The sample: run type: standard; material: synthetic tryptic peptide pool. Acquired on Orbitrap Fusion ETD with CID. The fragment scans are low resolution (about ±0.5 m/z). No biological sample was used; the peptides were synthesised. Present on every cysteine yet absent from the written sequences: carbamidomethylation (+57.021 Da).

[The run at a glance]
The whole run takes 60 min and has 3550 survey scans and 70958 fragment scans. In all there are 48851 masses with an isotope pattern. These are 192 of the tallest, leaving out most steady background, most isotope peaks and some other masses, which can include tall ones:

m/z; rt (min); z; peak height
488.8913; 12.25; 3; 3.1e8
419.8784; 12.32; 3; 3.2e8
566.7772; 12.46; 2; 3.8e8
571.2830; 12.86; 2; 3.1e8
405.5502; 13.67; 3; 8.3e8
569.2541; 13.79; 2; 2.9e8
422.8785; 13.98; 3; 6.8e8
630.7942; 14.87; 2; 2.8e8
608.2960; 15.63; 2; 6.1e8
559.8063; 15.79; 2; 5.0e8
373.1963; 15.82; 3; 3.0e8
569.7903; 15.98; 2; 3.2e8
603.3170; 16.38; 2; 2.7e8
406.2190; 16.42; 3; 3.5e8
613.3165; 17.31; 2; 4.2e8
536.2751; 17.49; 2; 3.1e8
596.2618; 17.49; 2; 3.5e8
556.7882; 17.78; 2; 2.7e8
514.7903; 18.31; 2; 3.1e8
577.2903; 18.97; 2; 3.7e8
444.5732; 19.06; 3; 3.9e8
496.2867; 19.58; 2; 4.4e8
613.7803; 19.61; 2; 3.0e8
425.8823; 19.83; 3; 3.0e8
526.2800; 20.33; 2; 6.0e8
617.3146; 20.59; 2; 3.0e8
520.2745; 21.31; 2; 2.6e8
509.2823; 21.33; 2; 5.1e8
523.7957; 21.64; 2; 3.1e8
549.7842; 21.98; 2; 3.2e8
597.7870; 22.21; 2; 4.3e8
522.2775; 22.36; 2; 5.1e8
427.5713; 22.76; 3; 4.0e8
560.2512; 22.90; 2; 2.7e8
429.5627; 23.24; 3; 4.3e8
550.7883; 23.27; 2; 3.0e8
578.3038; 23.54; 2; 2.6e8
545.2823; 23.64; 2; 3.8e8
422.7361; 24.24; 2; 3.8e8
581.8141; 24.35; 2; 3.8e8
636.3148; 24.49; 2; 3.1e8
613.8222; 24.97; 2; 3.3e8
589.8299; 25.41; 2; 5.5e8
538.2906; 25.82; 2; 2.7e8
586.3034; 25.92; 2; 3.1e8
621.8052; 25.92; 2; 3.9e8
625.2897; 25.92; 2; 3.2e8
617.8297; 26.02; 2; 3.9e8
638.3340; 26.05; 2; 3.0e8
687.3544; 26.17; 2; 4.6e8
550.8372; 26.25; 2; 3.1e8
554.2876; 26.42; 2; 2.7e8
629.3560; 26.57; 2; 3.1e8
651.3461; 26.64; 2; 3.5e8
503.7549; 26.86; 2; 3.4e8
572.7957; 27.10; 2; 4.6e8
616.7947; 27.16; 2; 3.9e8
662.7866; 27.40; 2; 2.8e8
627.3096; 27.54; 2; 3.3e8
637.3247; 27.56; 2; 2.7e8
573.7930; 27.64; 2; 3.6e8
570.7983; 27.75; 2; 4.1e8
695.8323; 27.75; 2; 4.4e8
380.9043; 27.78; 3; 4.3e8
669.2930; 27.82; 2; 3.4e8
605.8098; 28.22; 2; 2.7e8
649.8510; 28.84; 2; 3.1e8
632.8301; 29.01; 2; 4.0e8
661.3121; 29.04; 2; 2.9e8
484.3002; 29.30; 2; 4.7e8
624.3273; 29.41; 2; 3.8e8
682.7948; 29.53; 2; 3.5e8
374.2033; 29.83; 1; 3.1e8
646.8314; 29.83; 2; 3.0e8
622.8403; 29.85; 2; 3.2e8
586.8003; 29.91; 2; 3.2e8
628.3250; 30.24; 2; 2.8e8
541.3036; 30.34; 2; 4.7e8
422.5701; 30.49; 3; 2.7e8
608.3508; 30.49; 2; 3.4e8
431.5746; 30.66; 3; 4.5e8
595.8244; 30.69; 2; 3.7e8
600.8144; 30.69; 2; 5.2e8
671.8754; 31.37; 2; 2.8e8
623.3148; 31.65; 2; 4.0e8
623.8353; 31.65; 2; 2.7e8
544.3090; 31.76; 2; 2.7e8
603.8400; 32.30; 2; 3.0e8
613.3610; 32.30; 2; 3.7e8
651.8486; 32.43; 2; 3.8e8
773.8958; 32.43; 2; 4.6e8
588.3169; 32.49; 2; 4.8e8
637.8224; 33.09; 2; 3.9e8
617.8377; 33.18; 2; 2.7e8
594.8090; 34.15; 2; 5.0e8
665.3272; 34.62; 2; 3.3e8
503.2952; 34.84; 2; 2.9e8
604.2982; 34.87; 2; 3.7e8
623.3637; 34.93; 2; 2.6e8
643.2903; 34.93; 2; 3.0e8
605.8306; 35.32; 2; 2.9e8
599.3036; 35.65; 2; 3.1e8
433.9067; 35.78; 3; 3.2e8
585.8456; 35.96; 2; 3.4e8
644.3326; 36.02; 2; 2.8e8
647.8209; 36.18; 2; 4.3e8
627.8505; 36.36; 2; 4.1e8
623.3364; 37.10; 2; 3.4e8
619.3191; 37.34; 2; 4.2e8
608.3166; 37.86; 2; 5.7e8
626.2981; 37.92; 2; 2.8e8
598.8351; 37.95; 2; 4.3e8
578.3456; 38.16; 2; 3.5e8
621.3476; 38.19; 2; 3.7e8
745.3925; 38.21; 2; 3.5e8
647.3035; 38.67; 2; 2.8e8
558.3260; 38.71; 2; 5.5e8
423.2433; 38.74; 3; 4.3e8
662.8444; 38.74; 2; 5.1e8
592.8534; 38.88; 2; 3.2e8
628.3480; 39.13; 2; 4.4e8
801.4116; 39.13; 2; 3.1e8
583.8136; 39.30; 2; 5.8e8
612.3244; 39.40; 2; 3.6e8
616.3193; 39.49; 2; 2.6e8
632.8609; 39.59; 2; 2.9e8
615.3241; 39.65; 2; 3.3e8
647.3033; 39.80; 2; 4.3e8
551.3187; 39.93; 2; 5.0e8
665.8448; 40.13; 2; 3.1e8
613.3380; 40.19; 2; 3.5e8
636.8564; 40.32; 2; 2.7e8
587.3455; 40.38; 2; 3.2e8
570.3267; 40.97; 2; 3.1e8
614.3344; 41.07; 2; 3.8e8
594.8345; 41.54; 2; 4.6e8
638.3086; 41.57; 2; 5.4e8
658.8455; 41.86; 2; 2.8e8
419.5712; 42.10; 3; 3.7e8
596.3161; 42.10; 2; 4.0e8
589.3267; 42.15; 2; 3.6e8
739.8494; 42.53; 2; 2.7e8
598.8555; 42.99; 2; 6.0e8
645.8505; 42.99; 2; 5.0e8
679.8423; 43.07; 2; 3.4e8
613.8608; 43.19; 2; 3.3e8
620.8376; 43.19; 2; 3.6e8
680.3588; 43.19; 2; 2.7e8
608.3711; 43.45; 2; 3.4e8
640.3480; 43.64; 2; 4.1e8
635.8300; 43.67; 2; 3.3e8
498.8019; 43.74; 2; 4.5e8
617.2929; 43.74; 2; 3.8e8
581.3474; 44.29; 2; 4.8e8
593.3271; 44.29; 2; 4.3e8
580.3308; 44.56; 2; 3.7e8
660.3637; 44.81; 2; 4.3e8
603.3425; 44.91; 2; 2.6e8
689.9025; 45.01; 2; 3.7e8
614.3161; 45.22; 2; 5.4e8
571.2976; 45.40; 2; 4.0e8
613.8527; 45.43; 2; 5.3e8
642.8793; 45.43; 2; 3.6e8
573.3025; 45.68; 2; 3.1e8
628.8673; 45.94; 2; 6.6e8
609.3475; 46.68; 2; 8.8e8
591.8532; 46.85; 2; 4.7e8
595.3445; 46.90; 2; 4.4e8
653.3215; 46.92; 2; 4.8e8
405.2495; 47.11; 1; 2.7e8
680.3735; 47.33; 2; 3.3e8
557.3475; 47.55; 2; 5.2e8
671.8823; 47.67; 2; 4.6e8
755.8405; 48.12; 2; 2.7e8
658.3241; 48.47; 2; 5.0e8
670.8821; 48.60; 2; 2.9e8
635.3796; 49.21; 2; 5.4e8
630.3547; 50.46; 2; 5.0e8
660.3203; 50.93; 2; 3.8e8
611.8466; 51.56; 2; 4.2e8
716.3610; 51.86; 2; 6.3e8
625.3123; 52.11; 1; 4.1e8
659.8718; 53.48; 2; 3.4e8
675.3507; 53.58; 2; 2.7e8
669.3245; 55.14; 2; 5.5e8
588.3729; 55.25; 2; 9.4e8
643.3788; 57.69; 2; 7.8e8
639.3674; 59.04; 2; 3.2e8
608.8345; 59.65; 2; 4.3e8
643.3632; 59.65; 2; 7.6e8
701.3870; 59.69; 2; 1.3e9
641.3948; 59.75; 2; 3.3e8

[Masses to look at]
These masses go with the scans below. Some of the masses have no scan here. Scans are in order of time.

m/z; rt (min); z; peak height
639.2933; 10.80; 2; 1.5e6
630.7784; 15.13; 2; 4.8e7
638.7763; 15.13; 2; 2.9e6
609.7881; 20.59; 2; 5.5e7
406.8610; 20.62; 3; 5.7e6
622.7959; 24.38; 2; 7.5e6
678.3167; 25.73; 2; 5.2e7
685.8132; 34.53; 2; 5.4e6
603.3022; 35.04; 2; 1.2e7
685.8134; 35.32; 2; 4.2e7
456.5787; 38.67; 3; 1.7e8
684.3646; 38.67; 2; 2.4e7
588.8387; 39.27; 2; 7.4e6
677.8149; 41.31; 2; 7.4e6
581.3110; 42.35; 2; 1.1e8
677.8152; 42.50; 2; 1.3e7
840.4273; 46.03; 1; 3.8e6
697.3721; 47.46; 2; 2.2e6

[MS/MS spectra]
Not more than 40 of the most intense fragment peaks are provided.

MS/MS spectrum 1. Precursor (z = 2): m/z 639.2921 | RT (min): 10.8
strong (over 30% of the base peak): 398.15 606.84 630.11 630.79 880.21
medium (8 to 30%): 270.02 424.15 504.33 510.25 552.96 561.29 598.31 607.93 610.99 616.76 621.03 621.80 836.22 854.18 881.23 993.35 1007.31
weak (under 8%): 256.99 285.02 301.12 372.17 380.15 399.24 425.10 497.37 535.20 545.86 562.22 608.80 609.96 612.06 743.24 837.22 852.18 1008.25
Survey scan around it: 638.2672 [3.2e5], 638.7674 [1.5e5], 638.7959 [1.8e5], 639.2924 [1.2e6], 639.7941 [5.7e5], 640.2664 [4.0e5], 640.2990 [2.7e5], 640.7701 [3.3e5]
Proposed peptide: [Delta:H(2)C(2)]-EESNQEHPPGK
How sure: 0.80
Could also be: nothing close
Peak identities: 301.12 y3; 398.15 y4; 535.20 y5; 993.35 y9; 497.37 y9 2+; 285.02 b2; 372.17 b3; 743.24 b6; 880.21 b7; 380.15 y4-H2O; 256.99 a2; 852.18 a7; 630.11 parent-H2O 2+; 399.24 y4 13C; 881.23 b7 13C

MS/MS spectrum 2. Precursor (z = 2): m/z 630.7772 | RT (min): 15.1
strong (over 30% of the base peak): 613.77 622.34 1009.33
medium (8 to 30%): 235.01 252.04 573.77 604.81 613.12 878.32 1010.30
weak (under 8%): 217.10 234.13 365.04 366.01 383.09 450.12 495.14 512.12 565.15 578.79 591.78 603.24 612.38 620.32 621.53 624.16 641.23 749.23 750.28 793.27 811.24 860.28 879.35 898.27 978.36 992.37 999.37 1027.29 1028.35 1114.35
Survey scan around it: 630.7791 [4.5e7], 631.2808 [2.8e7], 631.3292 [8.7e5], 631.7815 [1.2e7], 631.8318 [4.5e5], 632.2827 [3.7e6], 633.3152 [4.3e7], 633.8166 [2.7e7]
Proposed peptide: NHMEEGLSESK
How sure: 0.99
Could also be: nothing close
Peak identities: 450.12 y4; 620.32 y6; 749.23 y7; 878.32 y8; 1009.33 y9; 573.77 y10 2+; 252.04 b2; 383.09 b3; 512.12 b4; 641.23 b5; 811.24 b7; 898.27 b8; 1027.29 b9; 1114.35 b10; 603.24 y6-NH3; 860.28 y8-H2O; 992.37 y9-NH3; 235.01 b2-NH3; 365.04 b3-H2O; 495.14 b4-NH3; 624.16 b5-NH3; 793.27 b7-H2O; 613.12 a5; 750.28 y7 13C; 879.35 y8 13C; 1028.35 b9 13C

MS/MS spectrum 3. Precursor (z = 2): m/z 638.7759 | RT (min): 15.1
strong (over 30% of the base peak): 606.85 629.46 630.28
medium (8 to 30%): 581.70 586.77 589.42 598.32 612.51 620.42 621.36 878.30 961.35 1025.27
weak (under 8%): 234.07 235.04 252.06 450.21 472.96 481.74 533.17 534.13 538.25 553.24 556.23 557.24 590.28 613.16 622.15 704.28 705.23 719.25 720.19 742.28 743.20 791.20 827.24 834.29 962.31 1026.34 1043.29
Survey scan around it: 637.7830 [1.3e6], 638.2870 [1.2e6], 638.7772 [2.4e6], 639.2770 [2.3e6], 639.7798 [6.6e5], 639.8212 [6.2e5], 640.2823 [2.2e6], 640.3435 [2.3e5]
Relative to scan 2, this peptide measures about 16.00 Da heavier. The peaks in common include scan 2's b2, y4, y6 and y8. Moved by the same mass, divided by the ion's charge: that scan's b7 to 827.24, b9 to 1043.29, y10 2+ to 581.70.
Proposed peptide: NHM[Oxidation]EEGLSESK
How sure: 0.99
Could also be: nothing close
Peak identities: 450.21 y4; 620.42 y6; 878.30 y8; 581.70 y10 2+; 252.06 b2; 827.24 b7; 1043.29 b9; 1025.27 y9 or b9-H2O; 629.46 parent-H2O 2+

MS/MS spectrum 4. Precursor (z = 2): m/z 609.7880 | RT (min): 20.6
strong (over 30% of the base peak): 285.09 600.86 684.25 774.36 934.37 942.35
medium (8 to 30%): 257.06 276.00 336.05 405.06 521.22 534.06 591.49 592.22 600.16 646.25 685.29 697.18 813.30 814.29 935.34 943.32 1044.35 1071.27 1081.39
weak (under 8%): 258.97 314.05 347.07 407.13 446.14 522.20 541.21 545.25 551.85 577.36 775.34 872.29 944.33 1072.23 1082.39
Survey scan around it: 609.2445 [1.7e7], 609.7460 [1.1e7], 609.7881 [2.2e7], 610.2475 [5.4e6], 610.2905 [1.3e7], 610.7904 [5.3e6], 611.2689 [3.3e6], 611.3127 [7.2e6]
Proposed peptide: HFCGATVVGDR
How sure: 0.99
Could also be: nothing close
Peak identities: 347.07 y3; 446.14 y4; 545.25 y5; 646.25 y6; 774.36 y8; 934.37 y9; 1081.39 y10; 541.21 y10 2+; 285.09 b2; 872.29 b8; 1044.35 b10; 257.06 a2; 600.86 parent-H2O 2+; 775.34 y8 13C; 935.34 y9 13C; 1082.39 y10 13C

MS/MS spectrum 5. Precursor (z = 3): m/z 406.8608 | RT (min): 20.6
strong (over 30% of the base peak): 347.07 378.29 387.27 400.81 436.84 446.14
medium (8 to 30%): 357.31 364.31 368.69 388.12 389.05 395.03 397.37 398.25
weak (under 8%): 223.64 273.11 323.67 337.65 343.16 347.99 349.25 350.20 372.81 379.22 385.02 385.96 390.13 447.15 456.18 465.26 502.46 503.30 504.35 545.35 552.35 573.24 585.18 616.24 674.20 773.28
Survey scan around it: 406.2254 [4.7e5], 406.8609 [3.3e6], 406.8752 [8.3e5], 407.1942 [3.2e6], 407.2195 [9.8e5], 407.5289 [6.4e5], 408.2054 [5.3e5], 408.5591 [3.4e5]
The same neutral mass as scan 4, at another charge and at about the same time. The peaks in common include scan 4's y3, y4 and y5.
Proposed peptide: HFCGATVVGDR
How sure: 0.99
Could also be: nothing close
Peak identities: 347.07 y3; 446.14 y4; 545.35 y5; 323.67 y6 2+; 573.24 b5; 674.20 b6; 337.65 b6 2+; 773.28 b7; 387.27 b7 2+; 436.84 b8 2+; 465.26 b9 2+; 378.29 b7-H2O 2+; 400.81 parent-H2O 3+; 447.15 y4 13C

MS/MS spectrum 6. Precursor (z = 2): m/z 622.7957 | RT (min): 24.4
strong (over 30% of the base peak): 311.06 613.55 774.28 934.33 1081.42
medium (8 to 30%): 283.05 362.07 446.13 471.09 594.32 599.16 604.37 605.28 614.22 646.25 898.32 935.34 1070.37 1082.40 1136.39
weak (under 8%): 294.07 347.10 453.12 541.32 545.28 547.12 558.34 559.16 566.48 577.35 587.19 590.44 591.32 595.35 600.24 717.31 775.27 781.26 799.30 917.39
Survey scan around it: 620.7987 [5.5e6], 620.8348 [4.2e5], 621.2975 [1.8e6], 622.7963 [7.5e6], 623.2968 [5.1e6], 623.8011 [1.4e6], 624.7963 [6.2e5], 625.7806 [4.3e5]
Relative to scan 4, this peptide measures about 26.02 Da heavier. Shared peaks include that scan's y3, y4, y5, y6, y8, y9, y10 and y10 2+. Shifted by that mass: that scan's b2 to 311.06, b8 to 898.32, b10 to 1070.37.
Proposed peptide: [Delta:H(2)C(2)]-HFCGATVVGDR
How sure: 0.75
Could also be: nothing close
Peak identities: 347.10 y3; 446.13 y4; 545.28 y5; 646.25 y6; 717.31 y7; 774.28 y8; 934.33 y9; 1081.42 y10; 541.32 y10 2+; 311.06 b2; 471.09 b3; 599.16 b5; 799.30 b7; 898.32 b8; 1070.37 b10; 917.39 y9-NH3; 294.07 b2-NH3; 453.12 b3-H2O; 781.26 b7-H2O; 283.05 a2; 613.55 parent-H2O 2+; 775.27 y8 13C; 935.34 y9 13C; 1082.40 y10 13C

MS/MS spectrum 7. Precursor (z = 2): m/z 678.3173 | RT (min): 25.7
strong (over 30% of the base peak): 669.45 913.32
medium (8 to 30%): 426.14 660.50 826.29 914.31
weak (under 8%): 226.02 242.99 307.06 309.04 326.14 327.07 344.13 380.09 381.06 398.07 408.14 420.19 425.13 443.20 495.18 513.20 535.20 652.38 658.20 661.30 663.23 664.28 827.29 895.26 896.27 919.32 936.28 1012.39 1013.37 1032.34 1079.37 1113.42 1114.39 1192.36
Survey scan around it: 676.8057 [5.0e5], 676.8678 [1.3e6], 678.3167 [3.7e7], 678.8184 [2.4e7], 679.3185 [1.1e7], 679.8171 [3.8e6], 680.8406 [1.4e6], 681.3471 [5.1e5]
Proposed peptide: QNTVSYQDLCK
How sure: 0.99
Could also be: nothing close
Peak identities: 307.06 y2; 420.19 y3; 535.20 y4; 663.23 y5; 826.29 y6; 913.32 y7; 1012.39 y8; 1113.42 y9; 242.99 b2; 344.13 b3; 443.20 b4; 226.02 b2-NH3; 327.07 b3-NH3; 425.13 b4-H2O; 426.14 b4-NH3; 513.20 b5-NH3; 919.32 b8-NH3; 669.45 parent-H2O 2+; 664.28 y5 13C; 827.29 y6 13C; 914.31 y7 13C; 1013.37 y8 13C; 1114.39 y9 13C

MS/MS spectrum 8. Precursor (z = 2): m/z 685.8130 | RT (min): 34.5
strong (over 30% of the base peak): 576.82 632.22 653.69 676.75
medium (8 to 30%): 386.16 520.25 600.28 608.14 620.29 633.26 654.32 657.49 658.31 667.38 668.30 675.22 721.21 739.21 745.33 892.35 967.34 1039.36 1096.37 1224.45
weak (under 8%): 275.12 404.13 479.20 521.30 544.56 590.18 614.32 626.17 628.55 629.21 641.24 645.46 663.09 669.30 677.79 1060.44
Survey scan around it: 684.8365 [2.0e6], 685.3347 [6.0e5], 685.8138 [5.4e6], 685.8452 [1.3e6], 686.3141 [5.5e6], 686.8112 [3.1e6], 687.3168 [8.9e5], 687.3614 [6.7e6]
Proposed peptide: MSIM[Oxidation]M[Oxidation]LPMEQK
How sure: 0.99
Could also be: nothing close
Peak identities: 275.12 y2; 404.13 y3; 632.22 y5; 745.33 y6; 892.35 y7; 1039.36 y8; 520.25 y8 2+; 576.82 y9 2+; 620.29 y10 2+; 479.20 b4; 626.17 b5; 739.21 b6; 967.34 b8; 1096.37 b9; 1224.45 b10; 386.16 y3-H2O; 614.32 y5-H2O; 608.14 b5-H2O; 721.21 b6-H2O; 676.75 parent-H2O 2+; 633.26 y5 13C

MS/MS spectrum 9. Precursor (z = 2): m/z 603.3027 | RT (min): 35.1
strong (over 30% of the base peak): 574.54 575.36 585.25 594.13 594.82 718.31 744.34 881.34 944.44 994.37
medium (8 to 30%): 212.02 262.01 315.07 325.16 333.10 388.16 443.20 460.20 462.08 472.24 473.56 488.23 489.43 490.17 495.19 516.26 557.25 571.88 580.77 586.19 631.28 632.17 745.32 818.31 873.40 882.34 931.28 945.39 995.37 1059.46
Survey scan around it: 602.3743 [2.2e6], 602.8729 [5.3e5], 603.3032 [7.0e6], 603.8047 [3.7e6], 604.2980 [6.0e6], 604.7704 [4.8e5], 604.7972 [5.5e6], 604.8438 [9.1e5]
Proposed peptide: CTAEGLWLQK
How sure: 0.98
Could also be: nothing close
Peak identities: 388.16 y3; 744.34 y6; 873.40 y7; 944.44 y8; 262.01 b2; 333.10 b3; 462.08 b4; 818.31 b7; 931.28 b8; 1059.46 b9; 557.25 y4-NH3; 315.07 b3-H2O; 594.13 parent-H2O 2+; 745.32 y6 13C; 945.39 y8 13C

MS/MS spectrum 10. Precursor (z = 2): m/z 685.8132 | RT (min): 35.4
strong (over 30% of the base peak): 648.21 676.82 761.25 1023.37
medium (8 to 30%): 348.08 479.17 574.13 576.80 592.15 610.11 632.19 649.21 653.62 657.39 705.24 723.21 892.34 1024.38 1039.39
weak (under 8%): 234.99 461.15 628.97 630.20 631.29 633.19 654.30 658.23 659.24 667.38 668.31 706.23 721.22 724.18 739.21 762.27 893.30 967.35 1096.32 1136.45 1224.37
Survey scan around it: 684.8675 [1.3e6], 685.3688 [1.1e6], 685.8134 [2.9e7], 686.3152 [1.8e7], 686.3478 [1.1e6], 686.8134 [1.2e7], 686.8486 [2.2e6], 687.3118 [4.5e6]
Same precursor as scan 8. A modification may sit on another residue here, which would move the fragments between the two sites. Shared peaks include scan 8's b4, b8, b9, b10 and y7.
Proposed peptide: M[Oxidation]SIMMLPM[Oxidation]EQK
How sure: 0.95
Could also be: nothing close
Peak identities: 648.21 y5; 761.25 y6; 892.34 y7; 1023.37 y8; 1136.45 y9; 234.99 b2; 348.08 b3; 479.17 b4; 610.11 b5; 723.21 b6; 967.35 b8; 1096.32 b9; 1224.37 b10; 461.15 b4-H2O; 592.15 b5-H2O; 705.24 b6-H2O; 676.82 parent-H2O 2+; 649.21 y5 13C; 724.18 b6 13C; 762.27 y6 13C; 893.30 y7 13C; 1024.38 y8 13C

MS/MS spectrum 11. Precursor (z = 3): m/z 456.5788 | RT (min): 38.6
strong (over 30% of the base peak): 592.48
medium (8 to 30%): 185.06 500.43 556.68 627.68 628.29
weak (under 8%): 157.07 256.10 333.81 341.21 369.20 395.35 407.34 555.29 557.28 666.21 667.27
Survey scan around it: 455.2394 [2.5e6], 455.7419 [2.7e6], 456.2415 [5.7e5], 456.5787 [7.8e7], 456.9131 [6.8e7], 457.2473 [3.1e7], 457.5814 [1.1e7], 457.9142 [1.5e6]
Proposed peptide: LAALWFPEHQR
How sure: 0.99
Could also be: nothing close
Peak identities: 666.21 y5; 407.34 y6 2+; 500.43 y7 2+; 556.68 y8 2+; 592.48 y9 2+; 627.68 y10 2+; 185.06 b2; 256.10 b3; 369.20 b4; 555.29 b5; 341.21 a4; 667.27 y5 13C

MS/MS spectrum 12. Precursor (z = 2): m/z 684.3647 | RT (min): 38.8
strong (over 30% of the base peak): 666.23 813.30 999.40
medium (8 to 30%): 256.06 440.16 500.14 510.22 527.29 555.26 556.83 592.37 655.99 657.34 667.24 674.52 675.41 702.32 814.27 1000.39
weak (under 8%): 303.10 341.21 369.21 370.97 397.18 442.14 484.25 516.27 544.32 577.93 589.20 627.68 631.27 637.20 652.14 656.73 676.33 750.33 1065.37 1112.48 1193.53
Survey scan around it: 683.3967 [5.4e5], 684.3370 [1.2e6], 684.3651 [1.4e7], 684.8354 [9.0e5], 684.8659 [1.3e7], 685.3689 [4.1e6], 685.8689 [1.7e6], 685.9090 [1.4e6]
Same neutral mass as scan 11, at another charge and at about the same time. Recurring here: scan 11's b3, b4, b5, y5, y7 2+, y8 2+, y9 2+ and y10 2+.
Proposed peptide: LAALWFPEHQR
How sure: 0.99
Could also be: nothing close
Peak identities: 303.10 y2; 440.16 y3; 666.23 y5; 813.30 y6; 999.40 y7; 500.14 y7 2+; 1112.48 y8; 556.83 y8 2+; 592.37 y9 2+; 627.68 y10 2+; 256.06 b3; 369.21 b4; 555.26 b5; 702.32 b6; 1065.37 b9; 1193.53 b10; 341.21 a4; 527.29 a5; 675.41 parent-H2O 2+; 667.24 y5 13C; 814.27 y6 13C; 1000.39 y7 13C

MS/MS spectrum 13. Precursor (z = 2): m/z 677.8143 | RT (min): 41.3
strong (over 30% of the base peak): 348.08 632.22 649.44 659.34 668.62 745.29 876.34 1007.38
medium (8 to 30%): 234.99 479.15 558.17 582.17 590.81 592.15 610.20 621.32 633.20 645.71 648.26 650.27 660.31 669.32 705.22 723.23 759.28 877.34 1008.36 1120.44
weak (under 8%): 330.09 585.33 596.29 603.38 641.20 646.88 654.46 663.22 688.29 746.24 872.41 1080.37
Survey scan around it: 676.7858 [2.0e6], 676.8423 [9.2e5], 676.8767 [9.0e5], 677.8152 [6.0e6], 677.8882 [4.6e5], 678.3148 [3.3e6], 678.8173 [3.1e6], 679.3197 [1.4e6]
Compared with scan 8, the neutral mass is about 16.00 Da lighter. Shared peaks include that scan's b4, y5 and y6. Shifted by that mass: that scan's b5 to 610.20, b6 to 723.23, b9 to 1080.37, y7 to 876.34.
Proposed peptide: M[Oxidation]SIMMLPMEQK
How sure: 0.99
Could also be: nothing close
Peak identities: 632.22 y5; 745.29 y6; 876.34 y7; 1007.38 y8; 1120.44 y9; 234.99 b2; 348.08 b3; 479.15 b4; 610.20 b5; 723.23 b6; 1080.37 b9; 330.09 b3-H2O; 592.15 b5-H2O; 705.22 b6-H2O; 582.17 a5; 668.62 parent-H2O 2+; 633.20 y5 13C; 746.24 y6 13C; 877.34 y7 13C; 1008.36 y8 13C

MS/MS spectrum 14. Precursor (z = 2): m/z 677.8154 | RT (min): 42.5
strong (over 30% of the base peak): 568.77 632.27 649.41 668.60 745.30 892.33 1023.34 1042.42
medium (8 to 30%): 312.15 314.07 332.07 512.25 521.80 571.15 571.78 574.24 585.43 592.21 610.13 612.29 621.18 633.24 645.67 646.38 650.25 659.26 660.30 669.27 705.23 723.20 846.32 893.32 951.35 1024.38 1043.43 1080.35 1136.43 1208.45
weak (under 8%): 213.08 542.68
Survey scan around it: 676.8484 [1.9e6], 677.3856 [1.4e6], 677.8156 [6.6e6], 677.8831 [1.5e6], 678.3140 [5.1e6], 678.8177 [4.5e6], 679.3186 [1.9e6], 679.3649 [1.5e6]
The same precursor as scan 13. A modification may sit on another residue here, which would move the fragments between the two sites. Recurring here: scan 13's b5, b6, b9, y5 and y6.
Proposed peptide: MSIMM[Oxidation]LPMEQK
How sure: 0.98
Could also be: nothing close
Peak identities: 632.27 y5; 745.30 y6; 892.33 y7; 1023.34 y8; 512.25 y8 2+; 1136.43 y9; 568.77 y9 2+; 612.29 y10 2+; 332.07 b3; 610.13 b5; 723.20 b6; 951.35 b8; 1080.35 b9; 1208.45 b10; 314.07 b3-H2O; 592.21 b5-H2O; 705.23 b6-H2O; 668.60 parent-H2O 2+; 633.24 y5 13C; 893.32 y7 13C; 1024.38 y8 13C

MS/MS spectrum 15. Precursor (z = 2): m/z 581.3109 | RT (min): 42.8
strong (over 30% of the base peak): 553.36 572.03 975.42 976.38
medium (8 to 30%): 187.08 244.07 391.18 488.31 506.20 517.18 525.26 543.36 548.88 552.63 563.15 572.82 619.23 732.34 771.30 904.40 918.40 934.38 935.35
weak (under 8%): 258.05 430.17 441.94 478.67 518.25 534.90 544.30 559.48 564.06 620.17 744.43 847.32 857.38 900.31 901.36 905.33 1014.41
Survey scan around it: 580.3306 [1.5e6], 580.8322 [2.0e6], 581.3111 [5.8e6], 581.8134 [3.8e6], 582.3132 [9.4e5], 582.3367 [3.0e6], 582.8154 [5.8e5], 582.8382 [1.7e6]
Proposed peptide: SVAGDIIDFPK
How sure: 0.99
Could also be: nothing close
Peak identities: 244.07 y2; 391.18 y3; 506.20 y4; 619.23 y5; 732.34 y6; 847.32 y7; 904.40 y8; 975.42 y9; 488.31 y9 2+; 187.08 b2; 258.05 b3; 430.17 b5; 771.30 b8; 918.40 b9; 525.26 b6-H2O; 900.31 b9-H2O; 572.03 parent-H2O 2+; 620.17 y5 13C; 905.33 y8 13C; 976.38 y9 13C

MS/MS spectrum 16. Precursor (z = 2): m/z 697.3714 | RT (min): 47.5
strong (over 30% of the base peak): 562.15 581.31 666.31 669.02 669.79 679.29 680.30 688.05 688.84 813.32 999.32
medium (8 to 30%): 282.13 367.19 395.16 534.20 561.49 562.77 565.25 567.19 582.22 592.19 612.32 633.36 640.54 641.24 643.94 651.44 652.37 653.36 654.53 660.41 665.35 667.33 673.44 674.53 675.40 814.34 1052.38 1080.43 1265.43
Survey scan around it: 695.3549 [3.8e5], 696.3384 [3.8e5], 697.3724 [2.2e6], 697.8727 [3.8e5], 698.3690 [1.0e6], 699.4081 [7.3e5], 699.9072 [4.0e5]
Compared with scan 12, this peptide measures about 26.01 Da heavier. Recurring here: that scan's y5, y6, y7 and y9 2+. Shifted by that mass: scan 12's b3 to 282.13, b4 to 395.16, b5 to 581.31.
Proposed peptide: [Delta:H(2)C(2)]-LAALWFPEHQR
How sure: 0.50
Could also be: nothing close
Peak identities: 666.31 y5; 813.32 y6; 999.32 y7; 592.19 y9 2+; 282.13 b3; 395.16 b4; 581.31 b5; 367.19 a4; 688.05 parent-H2O 2+; 582.22 b5 13C; 667.33 y5 13C; 814.34 y6 13C

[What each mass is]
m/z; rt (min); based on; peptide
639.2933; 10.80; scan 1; [Delta:H(2)C(2)]-EESNQEHPPGK (uncertain)
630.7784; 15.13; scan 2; NHMEEGLSESK
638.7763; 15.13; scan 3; NHM[Oxidation]EEGLSESK
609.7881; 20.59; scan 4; HFCGATVVGDR
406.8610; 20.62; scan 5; HFCGATVVGDR
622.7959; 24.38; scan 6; [Delta:H(2)C(2)]-HFCGATVVGDR (uncertain)
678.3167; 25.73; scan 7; QNTVSYQDLCK
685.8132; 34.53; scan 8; MSIM[Oxidation]M[Oxidation]LPMEQK
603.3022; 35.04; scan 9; CTAEGLWLQK
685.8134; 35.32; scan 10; M[Oxidation]SIMMLPM[Oxidation]EQK
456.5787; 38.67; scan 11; LAALWFPEHQR
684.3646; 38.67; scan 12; LAALWFPEHQR
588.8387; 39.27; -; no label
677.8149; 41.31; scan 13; M[Oxidation]SIMMLPMEQK
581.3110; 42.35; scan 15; SVAGDIIDFPK
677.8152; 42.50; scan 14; MSIMM[Oxidation]LPMEQK
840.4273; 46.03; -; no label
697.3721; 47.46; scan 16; [Delta:H(2)C(2)]-LAALWFPEHQR (uncertain)